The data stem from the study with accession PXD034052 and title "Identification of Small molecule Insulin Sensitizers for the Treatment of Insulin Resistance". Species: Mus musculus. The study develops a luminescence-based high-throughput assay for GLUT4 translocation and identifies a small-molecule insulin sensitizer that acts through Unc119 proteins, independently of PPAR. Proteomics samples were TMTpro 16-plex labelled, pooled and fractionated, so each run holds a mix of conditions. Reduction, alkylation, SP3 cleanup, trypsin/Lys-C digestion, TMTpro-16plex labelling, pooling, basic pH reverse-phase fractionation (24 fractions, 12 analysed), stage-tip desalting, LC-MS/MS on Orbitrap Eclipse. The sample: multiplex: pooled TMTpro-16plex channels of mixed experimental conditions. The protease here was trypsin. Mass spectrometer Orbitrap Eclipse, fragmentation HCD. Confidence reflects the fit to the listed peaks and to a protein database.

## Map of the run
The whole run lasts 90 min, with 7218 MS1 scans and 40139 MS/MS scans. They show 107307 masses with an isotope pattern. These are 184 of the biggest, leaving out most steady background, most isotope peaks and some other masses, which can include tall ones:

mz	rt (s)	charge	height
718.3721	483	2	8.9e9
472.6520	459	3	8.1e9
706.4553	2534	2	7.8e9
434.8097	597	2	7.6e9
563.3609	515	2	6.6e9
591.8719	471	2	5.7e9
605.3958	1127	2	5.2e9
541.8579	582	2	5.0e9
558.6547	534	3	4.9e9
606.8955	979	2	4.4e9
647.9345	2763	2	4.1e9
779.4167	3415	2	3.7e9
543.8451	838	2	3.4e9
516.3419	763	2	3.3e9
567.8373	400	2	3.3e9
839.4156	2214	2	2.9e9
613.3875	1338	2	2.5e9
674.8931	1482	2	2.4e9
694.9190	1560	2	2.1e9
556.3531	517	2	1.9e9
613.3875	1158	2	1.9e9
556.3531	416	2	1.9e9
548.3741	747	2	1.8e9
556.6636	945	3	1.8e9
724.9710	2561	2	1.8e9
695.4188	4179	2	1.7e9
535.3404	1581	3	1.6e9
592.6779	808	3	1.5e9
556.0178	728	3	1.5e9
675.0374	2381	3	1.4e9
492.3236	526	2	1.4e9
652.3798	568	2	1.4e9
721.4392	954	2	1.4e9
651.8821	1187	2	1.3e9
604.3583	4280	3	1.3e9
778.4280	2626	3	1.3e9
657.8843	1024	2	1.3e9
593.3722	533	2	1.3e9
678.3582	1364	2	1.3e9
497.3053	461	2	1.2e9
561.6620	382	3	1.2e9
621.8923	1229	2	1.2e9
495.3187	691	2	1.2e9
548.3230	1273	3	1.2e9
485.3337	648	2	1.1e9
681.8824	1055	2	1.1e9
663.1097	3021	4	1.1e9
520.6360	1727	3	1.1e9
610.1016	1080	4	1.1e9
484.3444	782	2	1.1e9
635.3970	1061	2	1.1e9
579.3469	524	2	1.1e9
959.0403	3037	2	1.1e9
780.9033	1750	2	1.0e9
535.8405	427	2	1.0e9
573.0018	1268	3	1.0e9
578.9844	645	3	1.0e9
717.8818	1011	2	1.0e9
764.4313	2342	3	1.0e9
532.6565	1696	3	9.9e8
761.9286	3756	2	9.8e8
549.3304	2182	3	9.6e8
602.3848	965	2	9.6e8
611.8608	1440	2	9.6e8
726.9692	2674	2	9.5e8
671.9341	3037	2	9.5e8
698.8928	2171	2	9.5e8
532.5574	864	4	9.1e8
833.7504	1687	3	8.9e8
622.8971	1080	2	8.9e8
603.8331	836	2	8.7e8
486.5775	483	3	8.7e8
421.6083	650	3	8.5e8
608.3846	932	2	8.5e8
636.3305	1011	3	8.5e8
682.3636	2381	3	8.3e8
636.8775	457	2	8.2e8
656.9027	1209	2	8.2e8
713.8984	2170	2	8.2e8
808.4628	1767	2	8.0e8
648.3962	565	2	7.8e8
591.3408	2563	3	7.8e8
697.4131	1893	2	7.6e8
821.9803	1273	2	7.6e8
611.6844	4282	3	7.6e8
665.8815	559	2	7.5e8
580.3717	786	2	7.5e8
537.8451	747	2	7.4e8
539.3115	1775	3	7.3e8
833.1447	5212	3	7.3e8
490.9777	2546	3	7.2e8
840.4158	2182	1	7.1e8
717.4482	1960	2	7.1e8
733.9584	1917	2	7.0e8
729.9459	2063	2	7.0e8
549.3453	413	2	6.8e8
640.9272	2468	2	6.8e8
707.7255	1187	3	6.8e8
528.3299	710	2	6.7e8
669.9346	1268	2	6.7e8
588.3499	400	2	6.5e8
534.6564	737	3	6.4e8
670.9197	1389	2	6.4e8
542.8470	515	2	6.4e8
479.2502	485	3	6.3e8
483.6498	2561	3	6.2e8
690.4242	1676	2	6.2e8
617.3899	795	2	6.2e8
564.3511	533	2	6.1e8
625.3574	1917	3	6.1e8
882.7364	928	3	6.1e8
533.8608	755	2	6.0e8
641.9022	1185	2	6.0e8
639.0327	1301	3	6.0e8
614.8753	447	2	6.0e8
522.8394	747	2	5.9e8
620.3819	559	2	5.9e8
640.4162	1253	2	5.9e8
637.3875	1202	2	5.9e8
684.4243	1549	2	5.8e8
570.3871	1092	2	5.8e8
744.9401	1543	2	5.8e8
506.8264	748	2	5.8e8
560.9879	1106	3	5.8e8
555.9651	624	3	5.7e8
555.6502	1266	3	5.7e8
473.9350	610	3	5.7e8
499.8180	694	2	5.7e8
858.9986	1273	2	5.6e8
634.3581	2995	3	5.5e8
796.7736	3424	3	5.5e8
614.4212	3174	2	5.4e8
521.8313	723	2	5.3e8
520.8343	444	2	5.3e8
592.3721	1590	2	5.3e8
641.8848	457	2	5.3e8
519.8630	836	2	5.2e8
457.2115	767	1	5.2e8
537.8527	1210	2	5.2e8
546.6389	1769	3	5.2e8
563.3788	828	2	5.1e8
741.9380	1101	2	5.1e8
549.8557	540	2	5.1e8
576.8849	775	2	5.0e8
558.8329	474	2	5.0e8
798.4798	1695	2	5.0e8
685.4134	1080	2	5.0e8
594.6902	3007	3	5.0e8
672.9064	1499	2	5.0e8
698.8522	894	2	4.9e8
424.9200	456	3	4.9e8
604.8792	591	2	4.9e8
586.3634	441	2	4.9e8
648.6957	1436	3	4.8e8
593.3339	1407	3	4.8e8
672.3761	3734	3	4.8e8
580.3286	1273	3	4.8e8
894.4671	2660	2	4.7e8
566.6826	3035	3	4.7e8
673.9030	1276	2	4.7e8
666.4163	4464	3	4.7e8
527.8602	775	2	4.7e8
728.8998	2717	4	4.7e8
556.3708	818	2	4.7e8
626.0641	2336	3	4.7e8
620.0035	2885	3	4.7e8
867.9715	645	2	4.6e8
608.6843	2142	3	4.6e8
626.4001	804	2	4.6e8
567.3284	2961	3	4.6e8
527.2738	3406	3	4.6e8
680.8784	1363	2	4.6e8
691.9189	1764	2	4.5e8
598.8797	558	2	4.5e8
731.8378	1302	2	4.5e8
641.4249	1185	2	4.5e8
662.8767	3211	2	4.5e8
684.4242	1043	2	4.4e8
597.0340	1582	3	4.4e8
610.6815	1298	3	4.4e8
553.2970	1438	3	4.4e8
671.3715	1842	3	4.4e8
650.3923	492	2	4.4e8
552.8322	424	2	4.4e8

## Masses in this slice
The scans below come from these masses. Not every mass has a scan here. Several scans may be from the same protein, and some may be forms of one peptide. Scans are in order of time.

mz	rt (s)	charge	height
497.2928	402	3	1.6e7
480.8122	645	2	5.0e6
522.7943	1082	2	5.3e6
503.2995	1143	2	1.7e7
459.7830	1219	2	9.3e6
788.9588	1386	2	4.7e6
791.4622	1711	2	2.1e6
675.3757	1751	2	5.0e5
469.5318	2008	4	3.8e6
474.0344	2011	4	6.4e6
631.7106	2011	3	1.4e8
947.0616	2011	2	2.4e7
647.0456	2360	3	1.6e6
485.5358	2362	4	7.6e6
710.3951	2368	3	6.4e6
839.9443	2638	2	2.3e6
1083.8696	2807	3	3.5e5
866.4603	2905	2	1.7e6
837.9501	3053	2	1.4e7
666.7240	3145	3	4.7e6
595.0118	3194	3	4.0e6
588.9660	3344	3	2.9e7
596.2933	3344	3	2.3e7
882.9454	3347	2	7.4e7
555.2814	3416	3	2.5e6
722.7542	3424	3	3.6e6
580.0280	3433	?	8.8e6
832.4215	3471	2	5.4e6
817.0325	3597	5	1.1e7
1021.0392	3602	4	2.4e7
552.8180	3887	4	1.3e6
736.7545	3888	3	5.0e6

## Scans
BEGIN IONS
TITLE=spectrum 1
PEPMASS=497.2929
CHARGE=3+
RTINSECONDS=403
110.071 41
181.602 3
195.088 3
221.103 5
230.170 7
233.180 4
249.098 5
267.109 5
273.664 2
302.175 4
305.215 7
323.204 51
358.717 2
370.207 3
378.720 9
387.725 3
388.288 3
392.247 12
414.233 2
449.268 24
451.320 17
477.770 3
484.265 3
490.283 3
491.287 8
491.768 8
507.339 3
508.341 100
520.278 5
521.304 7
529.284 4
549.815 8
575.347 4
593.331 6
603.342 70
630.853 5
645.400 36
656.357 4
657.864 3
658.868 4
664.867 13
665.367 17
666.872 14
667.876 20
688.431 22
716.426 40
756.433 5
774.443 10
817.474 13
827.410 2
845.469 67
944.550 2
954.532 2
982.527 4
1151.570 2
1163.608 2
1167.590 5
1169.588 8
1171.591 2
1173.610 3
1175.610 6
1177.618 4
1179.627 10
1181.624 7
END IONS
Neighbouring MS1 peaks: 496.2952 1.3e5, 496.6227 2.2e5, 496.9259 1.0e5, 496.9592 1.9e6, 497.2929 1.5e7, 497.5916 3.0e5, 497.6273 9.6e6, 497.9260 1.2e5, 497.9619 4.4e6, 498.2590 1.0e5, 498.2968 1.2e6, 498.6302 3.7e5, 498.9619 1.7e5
Match: [TMTpro]-SGPGLEHGK[TMTpro]
How sure: 0.99
Protein: Filamin-B (Flnb, Q80X90)
Ions assigned: Imm-H = 110.071, internal-HG = 195.088, internal-EH-18 = 249.098, internal-EH = 267.109, cleaved tag = 305.215, y3^2 = 323.204, y4-18^2 = 378.720, y4^2 = 387.725, b1 = 392.247, b2 = 449.268, y1 = 451.320, precursor-18^3 = 491.287, b7^2 = 491.768, y2 = 508.341, b8^2 = 520.278, y7^2 = 521.304, y8^2 = 549.815, a4 = 575.347, b4 = 603.342, y3 = 645.400, a5 = 688.431, b5 = 716.426, y4-18 = 756.433, y4 = 774.443, a6 = 817.474, b6 = 845.469, y6 = 944.550, a7 = 954.532, b7 = 982.527

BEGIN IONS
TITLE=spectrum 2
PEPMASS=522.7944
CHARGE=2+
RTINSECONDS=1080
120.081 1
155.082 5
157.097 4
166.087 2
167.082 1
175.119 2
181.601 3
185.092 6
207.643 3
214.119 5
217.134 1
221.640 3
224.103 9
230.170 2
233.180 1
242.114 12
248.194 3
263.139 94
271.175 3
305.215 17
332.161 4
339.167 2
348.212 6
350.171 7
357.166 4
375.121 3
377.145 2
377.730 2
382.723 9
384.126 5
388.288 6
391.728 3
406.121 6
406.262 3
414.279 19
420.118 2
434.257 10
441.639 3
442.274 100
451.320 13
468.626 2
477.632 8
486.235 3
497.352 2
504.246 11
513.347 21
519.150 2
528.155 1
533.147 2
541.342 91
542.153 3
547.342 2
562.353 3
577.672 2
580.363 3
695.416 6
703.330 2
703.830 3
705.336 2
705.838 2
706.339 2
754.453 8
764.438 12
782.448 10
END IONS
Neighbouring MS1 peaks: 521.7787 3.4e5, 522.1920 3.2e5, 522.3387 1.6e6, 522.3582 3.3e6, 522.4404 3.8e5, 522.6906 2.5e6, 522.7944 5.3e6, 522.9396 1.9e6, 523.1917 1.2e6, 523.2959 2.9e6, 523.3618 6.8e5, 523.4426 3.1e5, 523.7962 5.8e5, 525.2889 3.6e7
Match: [TMTpro]-HVPGSPF
How sure: 0.90
Protein: Filamin-B (Flnb, Q80X90) (or a close relative)
Ions assigned: Imm-F = 120.081, internal-PG = 155.082, internal-SP-28 = 157.097, y1 = 166.087, internal-SP-18 = 167.082, internal-SP = 185.092, internal-PGS-18 = 224.103, internal-PGS = 242.114, y2 = 263.139, cleaved tag = 305.215, y3-18 = 332.161, internal-PGSP = 339.167, b4^2 = 348.212, y3 = 350.171, b5-18^2 = 382.723, b5^2 = 391.728, a1 = 414.279, b1 = 442.274, y5-18 = 486.235, y5 = 504.246, a2 = 513.347, b2 = 541.342, b4 = 695.416, a5 = 754.453, b5-18 = 764.438, b5 = 782.448

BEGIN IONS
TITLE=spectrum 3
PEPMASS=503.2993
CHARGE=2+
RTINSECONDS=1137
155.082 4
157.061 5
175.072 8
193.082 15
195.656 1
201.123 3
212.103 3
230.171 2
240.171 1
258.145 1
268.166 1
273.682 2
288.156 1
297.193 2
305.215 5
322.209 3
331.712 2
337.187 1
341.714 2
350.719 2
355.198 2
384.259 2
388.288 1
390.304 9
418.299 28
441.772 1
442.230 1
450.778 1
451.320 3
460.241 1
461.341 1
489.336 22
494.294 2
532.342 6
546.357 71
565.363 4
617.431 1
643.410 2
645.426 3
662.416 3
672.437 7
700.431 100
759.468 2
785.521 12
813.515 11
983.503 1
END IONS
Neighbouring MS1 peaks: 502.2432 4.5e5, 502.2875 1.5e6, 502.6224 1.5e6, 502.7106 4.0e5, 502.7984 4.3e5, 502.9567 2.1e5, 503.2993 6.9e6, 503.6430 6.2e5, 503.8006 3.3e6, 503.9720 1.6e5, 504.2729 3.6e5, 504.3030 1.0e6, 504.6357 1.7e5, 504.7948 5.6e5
Match: [TMTpro]-IAGPGLSS
How sure: 0.99
Protein: Filamin-B (Flnb, Q80X90)
Ions assigned: internal-GP = 155.082, y2-18 = 175.072, y2 = 193.082, internal-LS = 201.123, internal-GPG = 212.103, internal-GLS = 258.145, internal-PGL = 268.166, y3-18 = 288.156, cleaved tag = 305.215, internal-PGLS = 355.198, a1 = 390.304, b1 = 418.299, y5-18 = 442.230, y5 = 460.241, a2 = 461.341, b2 = 489.336, precursor-18^2 = 494.294, b3 = 546.357, b4 = 643.410, a5 = 672.437, b5 = 700.431, a6 = 785.521, b6 = 813.515

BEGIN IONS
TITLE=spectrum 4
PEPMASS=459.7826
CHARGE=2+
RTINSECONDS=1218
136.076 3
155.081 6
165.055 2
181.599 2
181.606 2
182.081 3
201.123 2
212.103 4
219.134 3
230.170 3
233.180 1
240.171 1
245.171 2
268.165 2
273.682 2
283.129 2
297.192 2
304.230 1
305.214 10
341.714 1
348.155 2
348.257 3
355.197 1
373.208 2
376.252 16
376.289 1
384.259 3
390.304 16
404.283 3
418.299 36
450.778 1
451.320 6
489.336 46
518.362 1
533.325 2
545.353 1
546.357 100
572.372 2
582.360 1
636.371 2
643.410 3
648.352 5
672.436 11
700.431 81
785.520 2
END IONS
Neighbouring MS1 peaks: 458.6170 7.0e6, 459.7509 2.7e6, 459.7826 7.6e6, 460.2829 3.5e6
Against scan 3, the neutral mass is about 87.03 Da lighter. The peaks in common include that scan's b1, b2, b3, b4 and b5. Moved by the same mass: that scan's y5 to 373.208 (y4 here).
Match: [TMTpro]-IAGPGLS
How sure: 0.95
Protein: Filamin-B (Flnb, Q80X90)
Ions assigned: internal-GP = 155.081, y2-18 = 201.123, internal-GPG = 212.103, y2 = 219.134, internal-PGL = 268.165, cleaved tag = 305.214, y4-18 = 355.197, y4 = 373.208, a1 = 390.304, b1 = 418.299, precursor-18^2 = 450.778, b2 = 489.336, a3 = 518.362, b3 = 546.357, b4 = 643.410, a5 = 672.436, b5 = 700.431

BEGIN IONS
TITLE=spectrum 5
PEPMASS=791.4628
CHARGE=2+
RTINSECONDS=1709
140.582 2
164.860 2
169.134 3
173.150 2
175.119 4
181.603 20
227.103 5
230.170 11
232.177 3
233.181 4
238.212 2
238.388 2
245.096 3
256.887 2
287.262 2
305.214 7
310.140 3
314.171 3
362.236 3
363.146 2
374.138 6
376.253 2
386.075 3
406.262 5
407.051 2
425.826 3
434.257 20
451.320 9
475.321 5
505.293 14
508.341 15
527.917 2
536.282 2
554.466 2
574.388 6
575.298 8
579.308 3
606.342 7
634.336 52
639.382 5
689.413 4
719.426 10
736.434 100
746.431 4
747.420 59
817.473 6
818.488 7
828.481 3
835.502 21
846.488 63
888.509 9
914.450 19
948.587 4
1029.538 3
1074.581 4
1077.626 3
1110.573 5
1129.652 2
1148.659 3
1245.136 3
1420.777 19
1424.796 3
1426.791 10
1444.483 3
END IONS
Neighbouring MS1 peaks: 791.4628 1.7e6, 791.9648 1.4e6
Match: [TMTpro]-EAEIVPMGK[TMTpro]
How sure: 0.99
Protein: Filamin-B (Flnb, Q80X90)
Ions assigned: cleaved tag = 305.214, internal-AEI = 314.171, a1 = 406.262, b1 = 434.257, y1 = 451.320, b2 = 505.293, y2 = 508.341, a3 = 606.342, b3 = 634.336, y3 = 639.382, a4 = 719.426, y4 = 736.434, b4 = 747.420, a5 = 818.488, b5-18 = 828.481, y5 = 835.502, b5 = 846.488, y6 = 948.587, b7 = 1074.581, y7 = 1077.626, y8 = 1148.659

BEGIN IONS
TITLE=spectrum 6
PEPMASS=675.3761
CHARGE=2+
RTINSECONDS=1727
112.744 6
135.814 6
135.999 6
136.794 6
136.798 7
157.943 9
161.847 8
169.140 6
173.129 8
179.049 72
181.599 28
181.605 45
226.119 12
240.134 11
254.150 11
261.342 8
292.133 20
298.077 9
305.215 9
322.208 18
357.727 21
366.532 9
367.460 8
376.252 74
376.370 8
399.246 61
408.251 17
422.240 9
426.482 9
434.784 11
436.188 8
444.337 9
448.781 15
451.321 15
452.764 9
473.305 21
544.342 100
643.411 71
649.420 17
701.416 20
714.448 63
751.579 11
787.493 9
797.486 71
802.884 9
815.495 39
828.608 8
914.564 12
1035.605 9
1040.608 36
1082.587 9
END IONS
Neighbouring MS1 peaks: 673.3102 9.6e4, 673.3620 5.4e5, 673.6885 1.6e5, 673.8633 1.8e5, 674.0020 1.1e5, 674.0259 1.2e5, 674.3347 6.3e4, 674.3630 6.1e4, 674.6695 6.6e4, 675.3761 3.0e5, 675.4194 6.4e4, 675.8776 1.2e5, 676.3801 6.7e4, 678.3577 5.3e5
Match: [TMTpro]-APAVATVGSIC[Carbamidomethyl]
How sure: 0.99
Protein: Filamin-B (Flnb, Q80X90)
Ions assigned: y1 = 179.049, y2 = 292.133, cleaved tag = 305.215, b1 = 376.252, y4 = 436.188, b2 = 473.305, b3 = 544.342, b4 = 643.411, b5 = 714.448, b6-18 = 797.486, b6 = 815.495, b7 = 914.564, b9-18 = 1040.608

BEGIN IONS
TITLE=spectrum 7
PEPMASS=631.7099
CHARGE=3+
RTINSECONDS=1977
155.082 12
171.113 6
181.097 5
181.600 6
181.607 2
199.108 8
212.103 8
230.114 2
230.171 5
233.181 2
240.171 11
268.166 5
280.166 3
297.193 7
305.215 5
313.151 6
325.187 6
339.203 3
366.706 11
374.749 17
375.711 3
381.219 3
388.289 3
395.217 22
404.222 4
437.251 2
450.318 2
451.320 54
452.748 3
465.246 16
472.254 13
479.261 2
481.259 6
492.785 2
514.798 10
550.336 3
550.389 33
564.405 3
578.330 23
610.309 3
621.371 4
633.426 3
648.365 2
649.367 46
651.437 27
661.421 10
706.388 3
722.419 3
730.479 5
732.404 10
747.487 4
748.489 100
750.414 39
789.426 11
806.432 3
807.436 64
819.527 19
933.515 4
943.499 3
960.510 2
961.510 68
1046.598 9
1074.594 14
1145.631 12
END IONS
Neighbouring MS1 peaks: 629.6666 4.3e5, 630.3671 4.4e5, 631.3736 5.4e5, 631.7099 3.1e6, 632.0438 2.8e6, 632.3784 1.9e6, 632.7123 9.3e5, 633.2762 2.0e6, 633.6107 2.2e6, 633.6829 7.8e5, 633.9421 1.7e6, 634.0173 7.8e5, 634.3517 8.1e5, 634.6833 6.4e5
Match: [TMTpro]-C[Carbamidomethyl]LATGPGIAPTVK[TMTpro]
How sure: 0.99
Protein: Filamin-B (Flnb, Q80X90)
Ions assigned: internal-GP = 155.082, internal-GI = 171.113, internal-PT-18 = 181.097, internal-PT = 199.108, internal-GPG = 212.103, internal-ATG = 230.114, internal-PGI = 268.166, cleaved tag = 305.215, internal-TGPG = 313.151, internal-GPGI = 325.187, internal-PGIA = 339.203, y4^2 = 374.749, a1 = 437.251, y1 = 451.320, b1 = 465.246, a2 = 550.336, y2 = 550.389, b2 = 578.330, a3 = 621.371, y3-18 = 633.426, b3 = 649.367, y3 = 651.437, a4 = 722.419, y4-18 = 730.479, b4-18 = 732.404, y4 = 748.489, b4 = 750.414, b5-18 = 789.426, b5 = 807.436, y5 = 819.527, a7 = 933.515, b7-18 = 943.499, b7 = 961.510, a8 = 1046.598, b8 = 1074.594, b9 = 1145.631

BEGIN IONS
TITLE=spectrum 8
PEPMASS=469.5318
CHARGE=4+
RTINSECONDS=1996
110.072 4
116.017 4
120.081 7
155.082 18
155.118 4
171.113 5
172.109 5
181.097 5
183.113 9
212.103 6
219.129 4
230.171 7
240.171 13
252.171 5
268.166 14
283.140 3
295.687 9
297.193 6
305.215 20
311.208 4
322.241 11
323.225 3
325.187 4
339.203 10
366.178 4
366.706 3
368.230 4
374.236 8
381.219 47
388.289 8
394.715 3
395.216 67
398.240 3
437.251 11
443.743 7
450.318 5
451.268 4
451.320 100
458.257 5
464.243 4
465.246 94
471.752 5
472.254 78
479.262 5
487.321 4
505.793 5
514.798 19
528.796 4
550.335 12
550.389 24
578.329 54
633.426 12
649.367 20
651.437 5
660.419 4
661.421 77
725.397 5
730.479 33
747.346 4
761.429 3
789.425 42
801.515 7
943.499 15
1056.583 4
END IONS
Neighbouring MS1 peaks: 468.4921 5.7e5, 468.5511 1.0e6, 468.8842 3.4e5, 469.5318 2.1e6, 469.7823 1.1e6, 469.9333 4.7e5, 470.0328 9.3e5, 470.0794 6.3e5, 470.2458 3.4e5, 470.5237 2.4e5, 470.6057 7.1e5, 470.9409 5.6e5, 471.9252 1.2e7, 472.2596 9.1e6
Relative to scan 7, the neutral mass is about 18.01 Da lighter. The peaks in common include that scan's b1, b2, b3, y1, y2 and y3. Moved by the same mass: scan 7's b5 to 789.425, b7 to 943.499, b8 to 1056.583.
Match: [TMTpro]-C[Carbamidomethyl]LAT[Dehydrated]GPGIAPTVK[TMTpro]
How sure: 0.90
Protein: Filamin-B (Flnb, Q80X90)
Ions assigned: internal-AT[Dehydrated] = 155.082, internal-GI = 171.113, internal-AT[Dehydrated]G = 212.103, internal-LAT[Dehydrated] = 268.166, cleaved tag = 305.215, internal-LAT[Dehydrated]G = 325.187, internal-PGIA = 339.203, a1 = 437.251, y1 = 451.320, b1 = 465.246, a2 = 550.335, y2 = 550.389, b2 = 578.329, y3-18 = 633.426, b3 = 649.367, y3 = 651.437, y4-18 = 730.479, a5 = 761.429, b5 = 789.425, y5-18 = 801.515, b7 = 943.499, b8 = 1056.583

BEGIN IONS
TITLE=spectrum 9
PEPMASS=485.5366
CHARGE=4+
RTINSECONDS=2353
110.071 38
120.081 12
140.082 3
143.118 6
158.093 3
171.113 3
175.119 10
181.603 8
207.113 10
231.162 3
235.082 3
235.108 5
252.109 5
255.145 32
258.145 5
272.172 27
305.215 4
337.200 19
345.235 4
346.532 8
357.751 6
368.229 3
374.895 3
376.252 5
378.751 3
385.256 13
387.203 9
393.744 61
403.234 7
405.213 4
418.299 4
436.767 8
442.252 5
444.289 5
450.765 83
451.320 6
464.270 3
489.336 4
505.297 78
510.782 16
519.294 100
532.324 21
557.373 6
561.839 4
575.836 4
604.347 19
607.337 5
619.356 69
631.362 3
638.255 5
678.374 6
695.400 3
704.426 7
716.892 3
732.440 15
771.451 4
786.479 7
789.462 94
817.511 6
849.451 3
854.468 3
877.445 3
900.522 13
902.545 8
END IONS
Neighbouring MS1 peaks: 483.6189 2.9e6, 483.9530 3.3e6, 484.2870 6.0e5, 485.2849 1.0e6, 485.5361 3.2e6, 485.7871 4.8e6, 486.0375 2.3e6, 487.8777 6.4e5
Match: [TMTpro]-RLPN[Deamidated]NHIGISFIPR
How sure: 0.98
Protein: Filamin-B (Flnb, Q80X90)
Ions assigned: Imm-H = 110.071, Imm-F = 120.081, internal-IG-28 = 143.118, y1-17 = 158.093, internal-IG = 171.113, y1 = 175.119, internal-SF-28 = 207.113, b1^2 = 231.162, internal-SF = 235.108, internal-NH = 252.109, y2-17 = 255.145, internal-GIS = 258.145, y2 = 272.172, cleaved tag = 305.215, b6^3 = 346.532, y3-17 = 368.229, y3 = 385.256, b4^2 = 393.744, b8^3 = 403.234, internal-GISF = 405.213, b5-17^2 = 442.252, b5^2 = 450.765, b6-17^2 = 510.782, b6^2 = 519.294, y4 = 532.324, b2-17 = 557.373, b7^2 = 575.836, b8^2 = 604.347, y5 = 619.356, b10-18^2 = 695.400, y6 = 732.440, y7-18 = 771.451, b4 = 786.479, y7 = 789.462, b5 = 900.522, y8 = 902.545

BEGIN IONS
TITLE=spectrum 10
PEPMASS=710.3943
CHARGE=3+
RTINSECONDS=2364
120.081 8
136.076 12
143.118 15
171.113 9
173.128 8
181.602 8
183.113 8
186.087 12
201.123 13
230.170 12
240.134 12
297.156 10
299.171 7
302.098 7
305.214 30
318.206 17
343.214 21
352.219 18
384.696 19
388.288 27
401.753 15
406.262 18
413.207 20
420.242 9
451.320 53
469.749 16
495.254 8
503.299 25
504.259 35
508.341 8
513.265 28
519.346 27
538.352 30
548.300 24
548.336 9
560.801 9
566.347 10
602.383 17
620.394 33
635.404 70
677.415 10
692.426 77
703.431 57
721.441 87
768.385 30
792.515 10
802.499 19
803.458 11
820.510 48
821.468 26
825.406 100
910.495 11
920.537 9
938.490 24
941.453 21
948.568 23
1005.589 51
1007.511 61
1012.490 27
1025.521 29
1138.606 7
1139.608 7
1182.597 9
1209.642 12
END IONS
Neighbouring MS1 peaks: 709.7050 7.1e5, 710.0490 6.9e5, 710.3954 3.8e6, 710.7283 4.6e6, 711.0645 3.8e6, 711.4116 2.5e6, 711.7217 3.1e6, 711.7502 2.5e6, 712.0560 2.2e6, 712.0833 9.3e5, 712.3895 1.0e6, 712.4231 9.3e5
Match: [TMTpro]-DAGYGGISLAVEGPSK[TMTpro]
How sure: 0.99
Protein: Filamin-B (Flnb, Q80X90)
Ions assigned: Imm-Y = 136.076, internal-GI-28 = 143.118, internal-GI = 171.113, internal-IS-28 = 173.128, internal-IS-18 = 183.113, internal-IS = 201.123, cleaved tag = 305.214, y3^2 = 318.206, b1 = 420.242, y1 = 451.320, y2 = 538.352, b3 = 548.300, y3 = 635.404, y4 = 692.426, b5 = 768.385, y5-18 = 803.458, y5 = 821.468, b6 = 825.406, a7 = 910.495, y6 = 920.537, b7 = 938.490, b8-18 = 1007.511, b8 = 1025.521, b9 = 1138.606, b9 13C = 1139.608, b10 = 1209.642

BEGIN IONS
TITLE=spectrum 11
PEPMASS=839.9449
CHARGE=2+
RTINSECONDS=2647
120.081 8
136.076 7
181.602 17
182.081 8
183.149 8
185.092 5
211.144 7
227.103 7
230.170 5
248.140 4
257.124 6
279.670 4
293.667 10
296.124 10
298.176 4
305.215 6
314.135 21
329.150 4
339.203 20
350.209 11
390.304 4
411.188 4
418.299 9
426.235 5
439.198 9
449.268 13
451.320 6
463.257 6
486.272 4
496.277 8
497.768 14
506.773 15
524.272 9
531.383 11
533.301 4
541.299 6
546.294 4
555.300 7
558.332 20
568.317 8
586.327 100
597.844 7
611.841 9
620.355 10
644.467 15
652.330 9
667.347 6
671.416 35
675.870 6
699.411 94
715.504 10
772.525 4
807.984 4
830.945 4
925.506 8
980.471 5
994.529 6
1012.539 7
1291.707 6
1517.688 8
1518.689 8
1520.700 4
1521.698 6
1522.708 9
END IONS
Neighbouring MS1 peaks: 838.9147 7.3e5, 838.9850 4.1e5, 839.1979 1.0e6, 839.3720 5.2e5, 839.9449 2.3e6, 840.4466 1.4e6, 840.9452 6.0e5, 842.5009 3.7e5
Match: [TMTpro]-GSHIPESPLQFY
How sure: 0.99
Protein: Filamin-B (Flnb, Q80X90)
Ions assigned: Imm-F = 120.081, Imm-Y = 136.076, y1 = 182.081, internal-IP-28 = 183.149, internal-SP = 185.092, internal-IP = 211.144, internal-PE = 227.103, internal-PES-18 = 296.124, internal-SPL = 298.176, cleaved tag = 305.215, internal-PES = 314.135, y2 = 329.150, internal-PLQ = 339.203, internal-PESP = 411.188, internal-SPLQ = 426.235, y3-18 = 439.198, b2 = 449.268, b6^2 = 463.257, internal-PLQF = 486.272, b7-18^2 = 497.768, b7^2 = 506.773, internal-PESPL = 524.272, b8-18^2 = 546.294, b8^2 = 555.300, a3 = 558.332, b3-18 = 568.317, b3 = 586.327, b9^2 = 611.841, internal-PESPLQ = 652.330, y5 = 667.347, a4 = 671.416, b10^2 = 675.870, b4 = 699.411, b6 = 925.506, y8 = 980.471, b7-18 = 994.529, b7 = 1012.539

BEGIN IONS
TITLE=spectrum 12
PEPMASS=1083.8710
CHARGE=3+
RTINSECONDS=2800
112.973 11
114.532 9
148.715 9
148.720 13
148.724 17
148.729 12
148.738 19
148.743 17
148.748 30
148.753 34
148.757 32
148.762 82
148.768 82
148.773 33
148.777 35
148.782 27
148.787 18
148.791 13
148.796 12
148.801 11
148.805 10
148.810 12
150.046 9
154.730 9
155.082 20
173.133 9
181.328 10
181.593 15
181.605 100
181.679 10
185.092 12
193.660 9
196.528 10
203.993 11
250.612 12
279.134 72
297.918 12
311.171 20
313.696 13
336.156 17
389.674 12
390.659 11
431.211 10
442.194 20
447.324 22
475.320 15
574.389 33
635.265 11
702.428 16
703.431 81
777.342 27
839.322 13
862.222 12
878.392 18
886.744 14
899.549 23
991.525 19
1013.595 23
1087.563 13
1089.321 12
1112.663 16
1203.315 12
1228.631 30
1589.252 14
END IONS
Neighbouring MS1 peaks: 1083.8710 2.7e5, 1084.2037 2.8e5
Match: [TMTpro]-GLVEPVNVVDNGDGTHTVTYTPSQEGPY
How sure: 0.90
Protein: Filamin-B (Flnb, Q80X90)
Ions assigned: y2 = 279.134, internal-PVN = 311.171, y3 = 336.156, internal-PSQE = 442.194, a2 = 447.324, b2 = 475.320, b3 = 574.389, b4 = 703.431, y7 = 777.342, y8 = 878.392, b6 = 899.549, b7 = 1013.595, b8 = 1112.663

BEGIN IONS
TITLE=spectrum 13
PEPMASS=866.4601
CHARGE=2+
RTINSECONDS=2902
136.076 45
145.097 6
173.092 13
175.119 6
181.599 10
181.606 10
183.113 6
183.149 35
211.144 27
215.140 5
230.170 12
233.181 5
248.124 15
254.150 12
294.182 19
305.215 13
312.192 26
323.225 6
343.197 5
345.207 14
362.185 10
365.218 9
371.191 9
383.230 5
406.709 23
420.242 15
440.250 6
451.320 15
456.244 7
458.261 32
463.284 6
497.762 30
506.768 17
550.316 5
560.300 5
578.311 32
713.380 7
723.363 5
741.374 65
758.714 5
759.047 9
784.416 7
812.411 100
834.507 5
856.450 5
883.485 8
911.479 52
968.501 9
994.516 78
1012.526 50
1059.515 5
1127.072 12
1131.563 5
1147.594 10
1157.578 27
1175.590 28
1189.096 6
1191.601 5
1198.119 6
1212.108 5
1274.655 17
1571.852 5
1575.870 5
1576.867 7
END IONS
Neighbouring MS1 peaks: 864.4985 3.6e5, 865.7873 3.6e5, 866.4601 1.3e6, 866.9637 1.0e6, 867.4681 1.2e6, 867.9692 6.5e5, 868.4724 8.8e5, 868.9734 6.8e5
Match: [TMTpro]-DGTYAVTYVPLTAG
How sure: 0.99
Protein: Filamin-B (Flnb, Q80X90)
Ions assigned: Imm-Y = 136.076, internal-TA-28 = 145.097, internal-TA = 173.092, internal-PL-28 = 183.149, internal-PL = 211.144, internal-LT = 215.140, y3 = 248.124, internal-PLT-18 = 294.182, cleaved tag = 305.215, internal-PLT = 312.192, y4-18 = 343.197, internal-PLTA = 383.230, b1 = 420.242, y5-18 = 440.250, y5 = 458.261, a3 = 550.316, b3-18 = 560.300, b3 = 578.311, a4 = 713.380, b4-18 = 723.363, b4 = 741.374, a5 = 784.416, b5 = 812.411, a6 = 883.485, b6 = 911.479, b7-18 = 994.516, b7 = 1012.526, a8 = 1147.594, b8-18 = 1157.578, b8 = 1175.590, b9 = 1274.655

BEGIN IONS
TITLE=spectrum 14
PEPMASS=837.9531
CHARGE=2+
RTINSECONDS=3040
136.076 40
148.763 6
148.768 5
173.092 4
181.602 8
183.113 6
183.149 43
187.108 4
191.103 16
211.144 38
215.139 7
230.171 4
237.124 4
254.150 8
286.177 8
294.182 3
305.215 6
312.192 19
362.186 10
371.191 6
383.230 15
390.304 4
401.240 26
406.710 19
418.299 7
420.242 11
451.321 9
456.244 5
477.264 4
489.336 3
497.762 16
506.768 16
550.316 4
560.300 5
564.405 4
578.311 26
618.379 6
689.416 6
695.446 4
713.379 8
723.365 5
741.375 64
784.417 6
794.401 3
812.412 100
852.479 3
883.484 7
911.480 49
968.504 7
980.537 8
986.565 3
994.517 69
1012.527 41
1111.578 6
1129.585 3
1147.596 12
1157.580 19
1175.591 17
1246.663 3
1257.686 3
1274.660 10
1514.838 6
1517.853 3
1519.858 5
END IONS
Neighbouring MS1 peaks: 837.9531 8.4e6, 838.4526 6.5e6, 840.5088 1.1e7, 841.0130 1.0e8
Against scan 13, the neutral mass is about 57.01 Da lighter. The peaks in common include that scan's b1, b3, b4, b5, b6, b7, b8 and b9. Shifted by that mass: scan 13's y5 to 401.240 (y4 here).
Match: [TMTpro]-DGTYAVTYVPLTA
How sure: 0.99
Protein: Filamin-B (Flnb, Q80X90)
Ions assigned: Imm-Y = 136.076, y2-18 = 173.092, internal-PL-28 = 183.149, y2 = 191.103, internal-PL = 211.144, internal-LT = 215.139, y3-18 = 286.177, internal-PLT-18 = 294.182, cleaved tag = 305.215, internal-PLT = 312.192, y4-18 = 383.230, y4 = 401.240, b1 = 420.242, b2 = 477.264, a3 = 550.316, b3-18 = 560.300, b3 = 578.311, a4 = 713.379, b4-18 = 723.365, b4 = 741.375, a5 = 784.417, b5-18 = 794.401, b5 = 812.412, a6 = 883.484, b6 = 911.480, b7-18 = 994.517, b7 = 1012.527, a8 = 1147.596, b8-18 = 1157.580, b8 = 1175.591, a9 = 1246.663, b9 = 1274.660

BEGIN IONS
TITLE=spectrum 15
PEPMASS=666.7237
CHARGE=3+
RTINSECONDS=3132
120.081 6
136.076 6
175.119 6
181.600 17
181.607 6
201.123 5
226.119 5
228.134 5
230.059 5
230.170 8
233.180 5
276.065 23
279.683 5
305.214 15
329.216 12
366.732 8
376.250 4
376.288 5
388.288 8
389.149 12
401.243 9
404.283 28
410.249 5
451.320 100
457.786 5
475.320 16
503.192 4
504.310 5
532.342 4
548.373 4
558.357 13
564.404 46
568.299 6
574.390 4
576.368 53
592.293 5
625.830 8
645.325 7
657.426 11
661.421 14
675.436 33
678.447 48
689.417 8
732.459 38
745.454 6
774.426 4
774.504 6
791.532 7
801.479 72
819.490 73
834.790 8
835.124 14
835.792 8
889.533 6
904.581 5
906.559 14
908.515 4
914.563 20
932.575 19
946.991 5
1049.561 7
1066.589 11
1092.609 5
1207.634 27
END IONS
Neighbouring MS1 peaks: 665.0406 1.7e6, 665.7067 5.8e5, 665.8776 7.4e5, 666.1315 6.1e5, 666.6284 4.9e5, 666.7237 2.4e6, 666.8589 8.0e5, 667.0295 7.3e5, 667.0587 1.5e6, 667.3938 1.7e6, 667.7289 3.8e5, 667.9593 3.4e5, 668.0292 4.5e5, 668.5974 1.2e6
Match: [TMTpro]-VATVGSIC[Carbamidomethyl]DLNLK[TMTpro]
How sure: 0.99
Protein: Filamin-B (Flnb, Q80X90)
Ions assigned: internal-TV = 201.123, internal-LN = 228.134, internal-C[Carbamidomethyl]D = 276.065, cleaved tag = 305.214, a1 = 376.288, internal-IC[Carbamidomethyl]D = 389.149, b1 = 404.283, y1 = 451.320, b2 = 475.320, internal-C[Carbamidomethyl]DLN = 503.192, a3 = 548.373, b3-18 = 558.357, y2 = 564.404, b3 = 576.368, b4-18 = 657.426, y3-17 = 661.421, b4 = 675.436, y3 = 678.447, b5 = 732.459, y4-17 = 774.504, y4 = 791.532, b6-18 = 801.479, b6 = 819.490, y5-17 = 889.533, a7 = 904.581, y5 = 906.559, b7-18 = 914.563, b7 = 932.575, y6-17 = 1049.561, y6 = 1066.589, b8 = 1092.609, b9 = 1207.634

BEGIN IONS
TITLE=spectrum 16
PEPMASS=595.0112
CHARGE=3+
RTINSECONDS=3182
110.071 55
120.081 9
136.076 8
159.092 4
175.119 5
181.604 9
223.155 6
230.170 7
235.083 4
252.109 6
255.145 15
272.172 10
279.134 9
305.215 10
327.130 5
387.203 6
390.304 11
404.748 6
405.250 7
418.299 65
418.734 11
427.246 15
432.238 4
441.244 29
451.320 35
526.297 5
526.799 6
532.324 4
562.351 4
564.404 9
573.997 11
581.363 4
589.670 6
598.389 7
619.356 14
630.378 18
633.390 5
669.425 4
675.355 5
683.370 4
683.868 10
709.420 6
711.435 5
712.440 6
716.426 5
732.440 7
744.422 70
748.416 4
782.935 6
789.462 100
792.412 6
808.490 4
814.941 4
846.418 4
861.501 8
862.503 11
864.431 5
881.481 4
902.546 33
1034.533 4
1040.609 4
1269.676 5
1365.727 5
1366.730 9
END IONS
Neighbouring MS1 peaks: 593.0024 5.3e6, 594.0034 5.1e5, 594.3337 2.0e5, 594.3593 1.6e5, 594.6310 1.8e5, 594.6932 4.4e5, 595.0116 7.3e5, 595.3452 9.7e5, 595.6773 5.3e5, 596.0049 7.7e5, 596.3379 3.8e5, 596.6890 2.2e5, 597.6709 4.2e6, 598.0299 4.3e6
Against scan 9, the neutral mass is about 156.11 Da lighter. The peaks in common include that scan's y1, y2, y4, y5, y6, y7 and y8. Shifted by that mass, divided by the ion's charge: that scan's b4 to 630.378 (b3 here), b5 to 744.422 (b4 here), b6^2 to 441.244 (b5^2 here), b8^2 to 526.297 (b7^2 here).
Match: [TMTpro]-LPN[Deamidated]NHIGISFIPR
How sure: 0.95
Protein: Filamin-B (Flnb, Q80X90)
Ions assigned: Imm-H = 110.071, Imm-F = 120.081, y1 = 175.119, internal-NH = 252.109, y2-17 = 255.145, y2 = 272.172, cleaved tag = 305.215, internal-PN[Deamidated]N = 327.130, a1 = 390.304, b1 = 418.299, b5-18^2 = 432.238, b5^2 = 441.244, b7^2 = 526.297, b7^2 13C = 526.799, y4 = 532.324, y5 = 619.356, b3 = 630.378, y12^2 = 683.370, a4 = 716.426, y6 = 732.440, b4 = 744.422, y7 = 789.462, b5 = 881.481, y8 = 902.546, y12 = 1365.727

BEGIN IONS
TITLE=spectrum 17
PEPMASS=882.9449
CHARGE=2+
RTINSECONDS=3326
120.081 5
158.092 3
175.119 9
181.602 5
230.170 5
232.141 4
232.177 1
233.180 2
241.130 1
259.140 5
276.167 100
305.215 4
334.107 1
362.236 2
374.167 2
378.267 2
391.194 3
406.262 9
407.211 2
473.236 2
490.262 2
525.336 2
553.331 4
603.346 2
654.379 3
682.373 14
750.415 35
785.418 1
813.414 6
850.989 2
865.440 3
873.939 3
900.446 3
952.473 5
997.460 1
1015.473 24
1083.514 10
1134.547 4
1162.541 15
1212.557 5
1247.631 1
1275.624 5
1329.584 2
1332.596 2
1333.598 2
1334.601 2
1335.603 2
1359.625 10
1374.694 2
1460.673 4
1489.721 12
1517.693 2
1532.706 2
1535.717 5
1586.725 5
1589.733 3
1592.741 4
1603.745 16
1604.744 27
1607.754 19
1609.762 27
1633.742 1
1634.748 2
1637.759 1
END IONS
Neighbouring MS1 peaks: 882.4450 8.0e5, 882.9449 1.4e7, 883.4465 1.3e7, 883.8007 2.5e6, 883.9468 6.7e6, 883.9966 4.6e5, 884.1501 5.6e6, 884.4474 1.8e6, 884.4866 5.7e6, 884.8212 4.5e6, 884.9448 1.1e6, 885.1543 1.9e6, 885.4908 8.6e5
Match: [TMTpro]-TFEMSDFIVDTR
How sure: 0.99
Protein: Filamin-B (Flnb, Q80X90)
Ions assigned: Imm-F = 120.081, y1-17 = 158.092, y1 = 175.119, y2-17 = 259.140, y2 = 276.167, cleaved tag = 305.215, internal-MSD = 334.107, y3-17 = 374.167, a1 = 378.267, y3 = 391.194, b1 = 406.262, y4-17 = 473.236, y4 = 490.262, a2 = 525.336, b2 = 553.331, y5 = 603.346, a3 = 654.379, b3 = 682.373, y6 = 750.415, a4 = 785.418, b4 = 813.414, y7 = 865.440, precursor-18^2 = 873.939, b5 = 900.446, y8 = 952.473, b6-18 = 997.460, b6 = 1015.473, y9 = 1083.514, a7 = 1134.547, b7 = 1162.541, y10 = 1212.557, a8 = 1247.631, b8 = 1275.624, y11 = 1359.625, b9 = 1374.694, b10 = 1489.721

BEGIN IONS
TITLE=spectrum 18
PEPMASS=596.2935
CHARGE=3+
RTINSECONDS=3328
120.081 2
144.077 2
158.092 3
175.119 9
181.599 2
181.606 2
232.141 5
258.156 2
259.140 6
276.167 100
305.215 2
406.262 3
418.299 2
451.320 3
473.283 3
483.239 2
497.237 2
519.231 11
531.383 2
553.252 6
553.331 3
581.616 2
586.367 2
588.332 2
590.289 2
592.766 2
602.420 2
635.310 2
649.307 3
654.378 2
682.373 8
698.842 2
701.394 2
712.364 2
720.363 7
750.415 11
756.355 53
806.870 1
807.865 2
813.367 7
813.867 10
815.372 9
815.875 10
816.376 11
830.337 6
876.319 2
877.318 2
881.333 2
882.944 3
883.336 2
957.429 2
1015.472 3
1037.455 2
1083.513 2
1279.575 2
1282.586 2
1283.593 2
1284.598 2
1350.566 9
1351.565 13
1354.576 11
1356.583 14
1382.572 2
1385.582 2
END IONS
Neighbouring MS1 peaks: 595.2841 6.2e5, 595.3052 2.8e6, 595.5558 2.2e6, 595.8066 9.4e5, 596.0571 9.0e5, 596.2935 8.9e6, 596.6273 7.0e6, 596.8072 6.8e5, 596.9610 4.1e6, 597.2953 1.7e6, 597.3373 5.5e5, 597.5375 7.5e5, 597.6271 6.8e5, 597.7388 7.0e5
Against scan 17, this peptide measures about 21.98 Da heavier. Recurring here: scan 17's b1, b2, b3, y1, y2 and y6. Moved by the same mass: that scan's b6 to 1037.455.
Match: [TMTpro]-TFEMSDFIVDTR with a sodium ion in place of a proton (+21.982 Da); the site is not settled
How sure: 0.90
Protein: Filamin-B (Flnb, Q80X90)
Ions assigned: Imm-F = 120.081, y1-17 = 158.092, y1 = 175.119, y2-18 = 258.156, y2-17 = 259.140, y2 = 276.167, cleaved tag = 305.215, b1 = 406.262, internal-D[Cation:Na]FIV = 497.237, y9^2 = 553.252, b2 = 553.331, precursor-18^3 = 590.289, a3 = 654.378, b3 = 682.373, y6 = 750.415, y8-17 = 957.429, b6 = 1037.455

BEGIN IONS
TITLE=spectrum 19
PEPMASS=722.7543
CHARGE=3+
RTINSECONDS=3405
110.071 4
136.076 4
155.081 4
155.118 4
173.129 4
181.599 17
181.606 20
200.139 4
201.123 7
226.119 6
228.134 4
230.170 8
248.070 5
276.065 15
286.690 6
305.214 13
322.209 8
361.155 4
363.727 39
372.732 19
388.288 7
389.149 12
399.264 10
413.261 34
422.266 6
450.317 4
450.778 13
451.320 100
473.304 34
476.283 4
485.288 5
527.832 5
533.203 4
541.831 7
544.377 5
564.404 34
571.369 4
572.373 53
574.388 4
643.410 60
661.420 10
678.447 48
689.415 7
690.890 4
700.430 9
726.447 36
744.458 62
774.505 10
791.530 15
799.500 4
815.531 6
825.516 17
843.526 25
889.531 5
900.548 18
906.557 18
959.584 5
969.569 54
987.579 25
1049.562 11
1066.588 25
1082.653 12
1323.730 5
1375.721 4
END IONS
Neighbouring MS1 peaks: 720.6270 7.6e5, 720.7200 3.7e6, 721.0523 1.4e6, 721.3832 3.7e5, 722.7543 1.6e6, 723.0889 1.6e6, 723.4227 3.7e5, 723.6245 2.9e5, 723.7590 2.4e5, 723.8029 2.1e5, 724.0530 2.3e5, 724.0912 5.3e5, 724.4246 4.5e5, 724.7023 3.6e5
Against scan 15, this peptide measures about 168.09 Da heavier. Shared peaks include that scan's y1, y2, y3, y4, y5 and y6. Moved by the same mass: that scan's b1 to 572.373 (b3 here), b2 to 643.410 (b4 here), b3 to 744.458 (b5 here), b4 to 843.526 (b6 here), b5 to 900.548 (b7 here).
Match: [TMTpro]-PAVATVGSIC[Carbamidomethyl]DLNLK[TMTpro]
How sure: 0.99
Protein: Filamin-B (Flnb, Q80X90)
Ions assigned: internal-TV-28 = 173.129, internal-LN-28 = 200.139, internal-TV = 201.123, internal-LN = 228.134, internal-C[Carbamidomethyl]D-28 = 248.070, internal-C[Carbamidomethyl]D = 276.065, cleaved tag = 305.214, internal-SIC[Carbamidomethyl] = 361.155, internal-IC[Carbamidomethyl]D = 389.149, y1 = 451.320, b2 = 473.304, a3 = 544.377, y2 = 564.404, b3 = 572.373, b4 = 643.410, y3-17 = 661.420, y3 = 678.447, b5-18 = 726.447, b5 = 744.458, y4-17 = 774.505, y4 = 791.530, a6 = 815.531, b6-18 = 825.516, b6 = 843.526, y5-17 = 889.531, b7 = 900.548, y5 = 906.557, a8 = 959.584, b8-18 = 969.569, b8 = 987.579, y6-17 = 1049.562, y6 = 1066.588, b9-18 = 1082.653, y9 = 1323.730, b11 = 1375.721

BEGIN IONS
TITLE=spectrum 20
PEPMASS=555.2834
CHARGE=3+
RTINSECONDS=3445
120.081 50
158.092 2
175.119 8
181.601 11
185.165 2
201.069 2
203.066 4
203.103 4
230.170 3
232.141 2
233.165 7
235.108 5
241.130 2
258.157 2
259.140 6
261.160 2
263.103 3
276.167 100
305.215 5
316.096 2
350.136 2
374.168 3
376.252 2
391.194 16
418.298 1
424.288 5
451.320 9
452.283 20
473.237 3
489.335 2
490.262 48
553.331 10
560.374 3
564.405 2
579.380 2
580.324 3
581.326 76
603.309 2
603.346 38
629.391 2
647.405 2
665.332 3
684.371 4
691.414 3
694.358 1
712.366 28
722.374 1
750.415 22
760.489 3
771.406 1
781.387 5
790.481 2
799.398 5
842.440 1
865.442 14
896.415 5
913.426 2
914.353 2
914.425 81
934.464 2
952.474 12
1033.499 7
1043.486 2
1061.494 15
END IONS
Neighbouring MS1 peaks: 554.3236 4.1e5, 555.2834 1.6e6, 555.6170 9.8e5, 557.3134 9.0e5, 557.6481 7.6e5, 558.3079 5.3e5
Relative to scan 17, this peptide measures about 101.05 Da lighter. Shared peaks include scan 17's y1, y2, y3, y4, y5, y6, y7 and y8. Shifted by that mass: that scan's b2 to 452.283 (b1 here), b3 to 581.326 (b2 here), b4 to 712.366 (b3 here), b5 to 799.398 (b4 here), b6 to 914.425 (b5 here).
Match: [TMTpro]-FEMSDFIVDTR
How sure: 0.99
Protein: Filamin-B (Flnb, Q80X90)
Ions assigned: Imm-F = 120.081, y1-17 = 158.092, y1 = 175.119, internal-SD = 203.066, internal-FI-28 = 233.165, internal-DF-28 = 235.108, y2-18 = 258.157, y2-17 = 259.140, internal-FI = 261.160, internal-DF = 263.103, y2 = 276.167, cleaved tag = 305.215, internal-SDF = 350.136, y3-17 = 374.168, y3 = 391.194, a1 = 424.288, b1 = 452.283, y4-17 = 473.237, y4 = 490.262, a2 = 553.331, b2 = 581.326, y5 = 603.346, a3 = 684.371, b3-18 = 694.358, b3 = 712.366, y6 = 750.415, a4 = 771.406, b4-18 = 781.387, b4 = 799.398, y7 = 865.442, b5-18 = 896.415, b5 = 914.425, y8-18 = 934.464, y8 = 952.474, a6 = 1033.499, b6-18 = 1043.486, b6 = 1061.494

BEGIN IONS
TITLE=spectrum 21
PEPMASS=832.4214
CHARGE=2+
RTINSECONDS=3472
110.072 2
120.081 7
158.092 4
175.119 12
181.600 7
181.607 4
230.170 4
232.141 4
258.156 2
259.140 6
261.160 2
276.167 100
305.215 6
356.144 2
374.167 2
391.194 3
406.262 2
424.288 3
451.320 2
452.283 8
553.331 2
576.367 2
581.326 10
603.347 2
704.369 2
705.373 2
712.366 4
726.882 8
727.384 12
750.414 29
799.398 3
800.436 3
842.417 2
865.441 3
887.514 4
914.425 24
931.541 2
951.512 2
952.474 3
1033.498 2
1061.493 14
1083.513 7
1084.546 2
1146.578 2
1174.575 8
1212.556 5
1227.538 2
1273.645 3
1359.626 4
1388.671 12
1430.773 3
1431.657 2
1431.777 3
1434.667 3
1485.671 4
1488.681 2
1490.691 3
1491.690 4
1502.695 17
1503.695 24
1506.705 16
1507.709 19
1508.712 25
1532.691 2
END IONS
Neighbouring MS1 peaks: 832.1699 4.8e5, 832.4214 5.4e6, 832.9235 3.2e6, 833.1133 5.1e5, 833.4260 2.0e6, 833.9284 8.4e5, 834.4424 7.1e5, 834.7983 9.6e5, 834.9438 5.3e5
Same neutral mass as scan 20, at another charge and at about the same time. Recurring here: that scan's b6, y1, y2, y3, y5, y6, y7 and y8.
Match: [TMTpro]-FEMSDFIVDTR
How sure: 0.99
Protein: Filamin-B (Flnb, Q80X90)
Ions assigned: Imm-F = 120.081, y1-17 = 158.092, y1 = 175.119, y2-18 = 258.156, y2-17 = 259.140, internal-FI = 261.160, y2 = 276.167, cleaved tag = 305.215, y3-17 = 374.167, y3 = 391.194, a1 = 424.288, b1 = 452.283, a2 = 553.331, b2 = 581.326, y5 = 603.347, b3 = 712.366, y6 = 750.414, b4 = 799.398, y7 = 865.441, b5 = 914.425, y8 = 952.474, a6 = 1033.498, b6 = 1061.493, y9 = 1083.513, a7 = 1146.578, b7 = 1174.575, y10 = 1212.556, b8 = 1273.645, b9 = 1388.671

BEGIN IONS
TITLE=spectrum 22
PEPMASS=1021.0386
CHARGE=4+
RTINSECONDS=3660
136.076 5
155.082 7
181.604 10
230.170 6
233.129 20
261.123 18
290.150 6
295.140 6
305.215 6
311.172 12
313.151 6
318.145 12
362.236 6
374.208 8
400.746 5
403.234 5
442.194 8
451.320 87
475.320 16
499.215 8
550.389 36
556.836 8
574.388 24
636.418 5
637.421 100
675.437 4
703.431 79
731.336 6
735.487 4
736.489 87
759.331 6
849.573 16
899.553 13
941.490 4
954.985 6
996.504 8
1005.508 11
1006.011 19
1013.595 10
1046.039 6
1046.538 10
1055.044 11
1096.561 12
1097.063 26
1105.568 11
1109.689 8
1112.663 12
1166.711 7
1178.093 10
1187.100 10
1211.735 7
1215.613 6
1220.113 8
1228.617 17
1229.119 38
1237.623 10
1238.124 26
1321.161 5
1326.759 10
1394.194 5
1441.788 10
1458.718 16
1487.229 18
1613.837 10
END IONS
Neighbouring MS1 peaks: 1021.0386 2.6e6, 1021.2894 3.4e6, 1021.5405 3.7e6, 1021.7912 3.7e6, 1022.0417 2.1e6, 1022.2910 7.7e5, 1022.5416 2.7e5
Compared with scan 12, the neutral mass is about 831.53 Da heavier. Shared peaks include scan 12's b2, b3, b4, b6, b7 and b8.
Match: [TMTpro]-GLVEPVNVVDN[Deamidated]GDGTHTVTYTPSQEGPYIVSVK[TMTpro]
How sure: 0.95
Protein: Filamin-B (Flnb, Q80X90)
Ions assigned: Imm-Y = 136.076, internal-GP = 155.082, internal-PY-28 = 233.129, internal-PY = 261.123, internal-PSQ-18 = 295.140, cleaved tag = 305.215, internal-PVN = 311.172, internal-PSQ = 313.151, internal-GPY = 318.145, b1 = 362.236, internal-PYI = 374.208, internal-PSQE = 442.194, y1 = 451.320, b2 = 475.320, internal-PSQEG = 499.215, y2 = 550.389, b3 = 574.388, y3 = 637.421, a4 = 675.437, b4 = 703.431, y4 = 736.489, y5 = 849.573, b6 = 899.553, b16^2 = 954.985, b17-18^2 = 996.504, b17^2 = 1005.508, b17^2 13C = 1006.011, b7 = 1013.595, b18-18^2 = 1046.039, b18-17^2 = 1046.538, b18^2 = 1055.044, b19-18^2 = 1096.561, b19-17^2 = 1097.063, b19^2 = 1105.568, y7 = 1109.689, b8 = 1112.663, y8 = 1166.711, b20-18^2 = 1178.093, b20^2 = 1187.100, b9 = 1211.735, b21-18^2 = 1228.617, b21-17^2 = 1229.119, b21^2 = 1237.623, b21^2 13C = 1238.124, b23-17^2 = 1321.161, b10 = 1326.759, b11 = 1441.788, b13 = 1613.837

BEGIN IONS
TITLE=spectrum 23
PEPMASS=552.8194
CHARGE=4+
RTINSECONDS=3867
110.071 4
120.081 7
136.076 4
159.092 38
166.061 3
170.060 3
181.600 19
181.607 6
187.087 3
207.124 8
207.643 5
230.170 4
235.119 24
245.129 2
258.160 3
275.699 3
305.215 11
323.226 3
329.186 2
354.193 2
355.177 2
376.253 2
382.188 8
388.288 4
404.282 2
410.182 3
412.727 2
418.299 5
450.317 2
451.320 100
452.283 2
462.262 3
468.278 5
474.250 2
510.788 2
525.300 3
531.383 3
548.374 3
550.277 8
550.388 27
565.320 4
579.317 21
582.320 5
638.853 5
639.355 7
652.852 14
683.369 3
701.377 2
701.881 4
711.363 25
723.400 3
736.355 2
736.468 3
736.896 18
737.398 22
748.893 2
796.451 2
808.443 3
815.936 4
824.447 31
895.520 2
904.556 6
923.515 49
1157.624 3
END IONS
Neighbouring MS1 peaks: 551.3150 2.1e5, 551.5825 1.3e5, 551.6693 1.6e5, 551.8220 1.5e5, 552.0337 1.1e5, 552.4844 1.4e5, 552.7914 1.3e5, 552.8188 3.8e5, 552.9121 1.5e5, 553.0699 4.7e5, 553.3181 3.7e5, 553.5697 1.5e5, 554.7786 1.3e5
Match: [TMTpro]-YGGELVPHFPAWVK[TMTpro]
How sure: 0.99
Protein: Filamin-B (Flnb, Q80X90)
Ions assigned: Imm-H = 110.071, Imm-F = 120.081, Imm-Y = 136.076, Imm-W = 159.092, internal-PH-28 = 207.124, internal-PH = 235.119, internal-FP = 245.129, y2^2 = 275.699, cleaved tag = 305.215, internal-PAW = 355.177, internal-PHF = 382.188, y1 = 451.320, b1 = 468.278, b2 = 525.300, internal-PHFPA = 550.277, y2 = 550.388, b8^2 = 579.317, b3 = 582.320, b9^2 = 652.852, a4 = 683.369, b10^2 = 701.377, b10^2 13C = 701.881, b4 = 711.363, internal-PHFPAW = 736.355, y3 = 736.468, b11^2 = 736.896, b11^2 13C = 737.398, a5 = 796.451, b5 = 824.447, a6 = 895.520, y5 = 904.556, b6 = 923.515, b8 = 1157.624

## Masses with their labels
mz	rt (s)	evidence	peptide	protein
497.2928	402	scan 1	[TMTpro]-SGPGLEHGK[TMTpro]	Flnb
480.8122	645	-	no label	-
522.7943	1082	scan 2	[TMTpro]-HVPGSPF	Flnb (or a close relative)
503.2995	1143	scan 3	[TMTpro]-IAGPGLSS	Flnb
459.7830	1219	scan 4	[TMTpro]-IAGPGLS	Flnb
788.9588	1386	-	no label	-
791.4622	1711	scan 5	[TMTpro]-EAEIVPMGK[TMTpro]	Flnb
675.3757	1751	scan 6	[TMTpro]-APAVATVGSIC[Carbamidomethyl]	Flnb
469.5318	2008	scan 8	[TMTpro]-C[Carbamidomethyl]LAT[Dehydrated]GPGIAPTVK[TMTpro]	Flnb
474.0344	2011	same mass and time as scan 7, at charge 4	[TMTpro]-C[Carbamidomethyl]LATGPGIAPTVK[TMTpro]	Flnb
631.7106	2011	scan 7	[TMTpro]-C[Carbamidomethyl]LATGPGIAPTVK[TMTpro]	Flnb
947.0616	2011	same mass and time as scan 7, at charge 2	[TMTpro]-C[Carbamidomethyl]LATGPGIAPTVK[TMTpro]	Flnb
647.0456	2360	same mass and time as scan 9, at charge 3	[TMTpro]-RLPN[Deamidated]NHIGISFIPR	Flnb
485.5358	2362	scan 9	[TMTpro]-RLPN[Deamidated]NHIGISFIPR	Flnb
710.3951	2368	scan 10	[TMTpro]-DAGYGGISLAVEGPSK[TMTpro]	Flnb
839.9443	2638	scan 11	[TMTpro]-GSHIPESPLQFY	Flnb
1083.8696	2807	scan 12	[TMTpro]-GLVEPVNVVDNGDGTHTVTYTPSQEGPY	Flnb
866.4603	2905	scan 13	[TMTpro]-DGTYAVTYVPLTAG	Flnb
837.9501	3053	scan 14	[TMTpro]-DGTYAVTYVPLTA	Flnb
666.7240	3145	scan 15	[TMTpro]-VATVGSIC[Carbamidomethyl]DLNLK[TMTpro]	Flnb
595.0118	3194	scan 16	[TMTpro]-LPN[Deamidated]NHIGISFIPR	Flnb
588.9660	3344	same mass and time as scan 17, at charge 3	[TMTpro]-TFEMSDFIVDTR	Flnb
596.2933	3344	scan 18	[TMTpro]-TFEMSDFIVDTR plus a sodium ion in place of a proton (+21.982 Da), site not determined	Flnb
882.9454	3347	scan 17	[TMTpro]-TFEMSDFIVDTR	Flnb
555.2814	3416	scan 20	[TMTpro]-FEMSDFIVDTR	Flnb
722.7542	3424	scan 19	[TMTpro]-PAVATVGSIC[Carbamidomethyl]DLNLK[TMTpro]	Flnb
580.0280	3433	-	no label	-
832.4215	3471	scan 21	[TMTpro]-FEMSDFIVDTR	Flnb
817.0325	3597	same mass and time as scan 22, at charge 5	[TMTpro]-GLVEPVNVVDN[Deamidated]GDGTHTVTYTPSQEGPYIVSVK[TMTpro]	Flnb
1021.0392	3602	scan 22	[TMTpro]-GLVEPVNVVDN[Deamidated]GDGTHTVTYTPSQEGPYIVSVK[TMTpro]	Flnb
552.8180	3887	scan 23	[TMTpro]-YGGELVPHFPAWVK[TMTpro]	Flnb
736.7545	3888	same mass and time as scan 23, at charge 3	[TMTpro]-YGGELVPHFPAWVK[TMTpro]	Flnb

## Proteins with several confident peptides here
- Scans 1, 2, 3, 4, 5, 6, 7, 8, 9, 10, 11, 12, 13, 14, 15, 16, 17, 18, 19, 20, 21, 22 and 23: 20 peptides of Filamin-B (Flnb, Q80X90). These scans cover residues 1139-1147, 1187-1200, 1208-1221, 1426-1433, 1464-1496, 1617-1629, 1804-1815, 1956-1969, 2017-2044, 2079-2085, 2105-2120 and 2142-2150 of its 2602 residues. 1 of the peptides could also come from a close relative.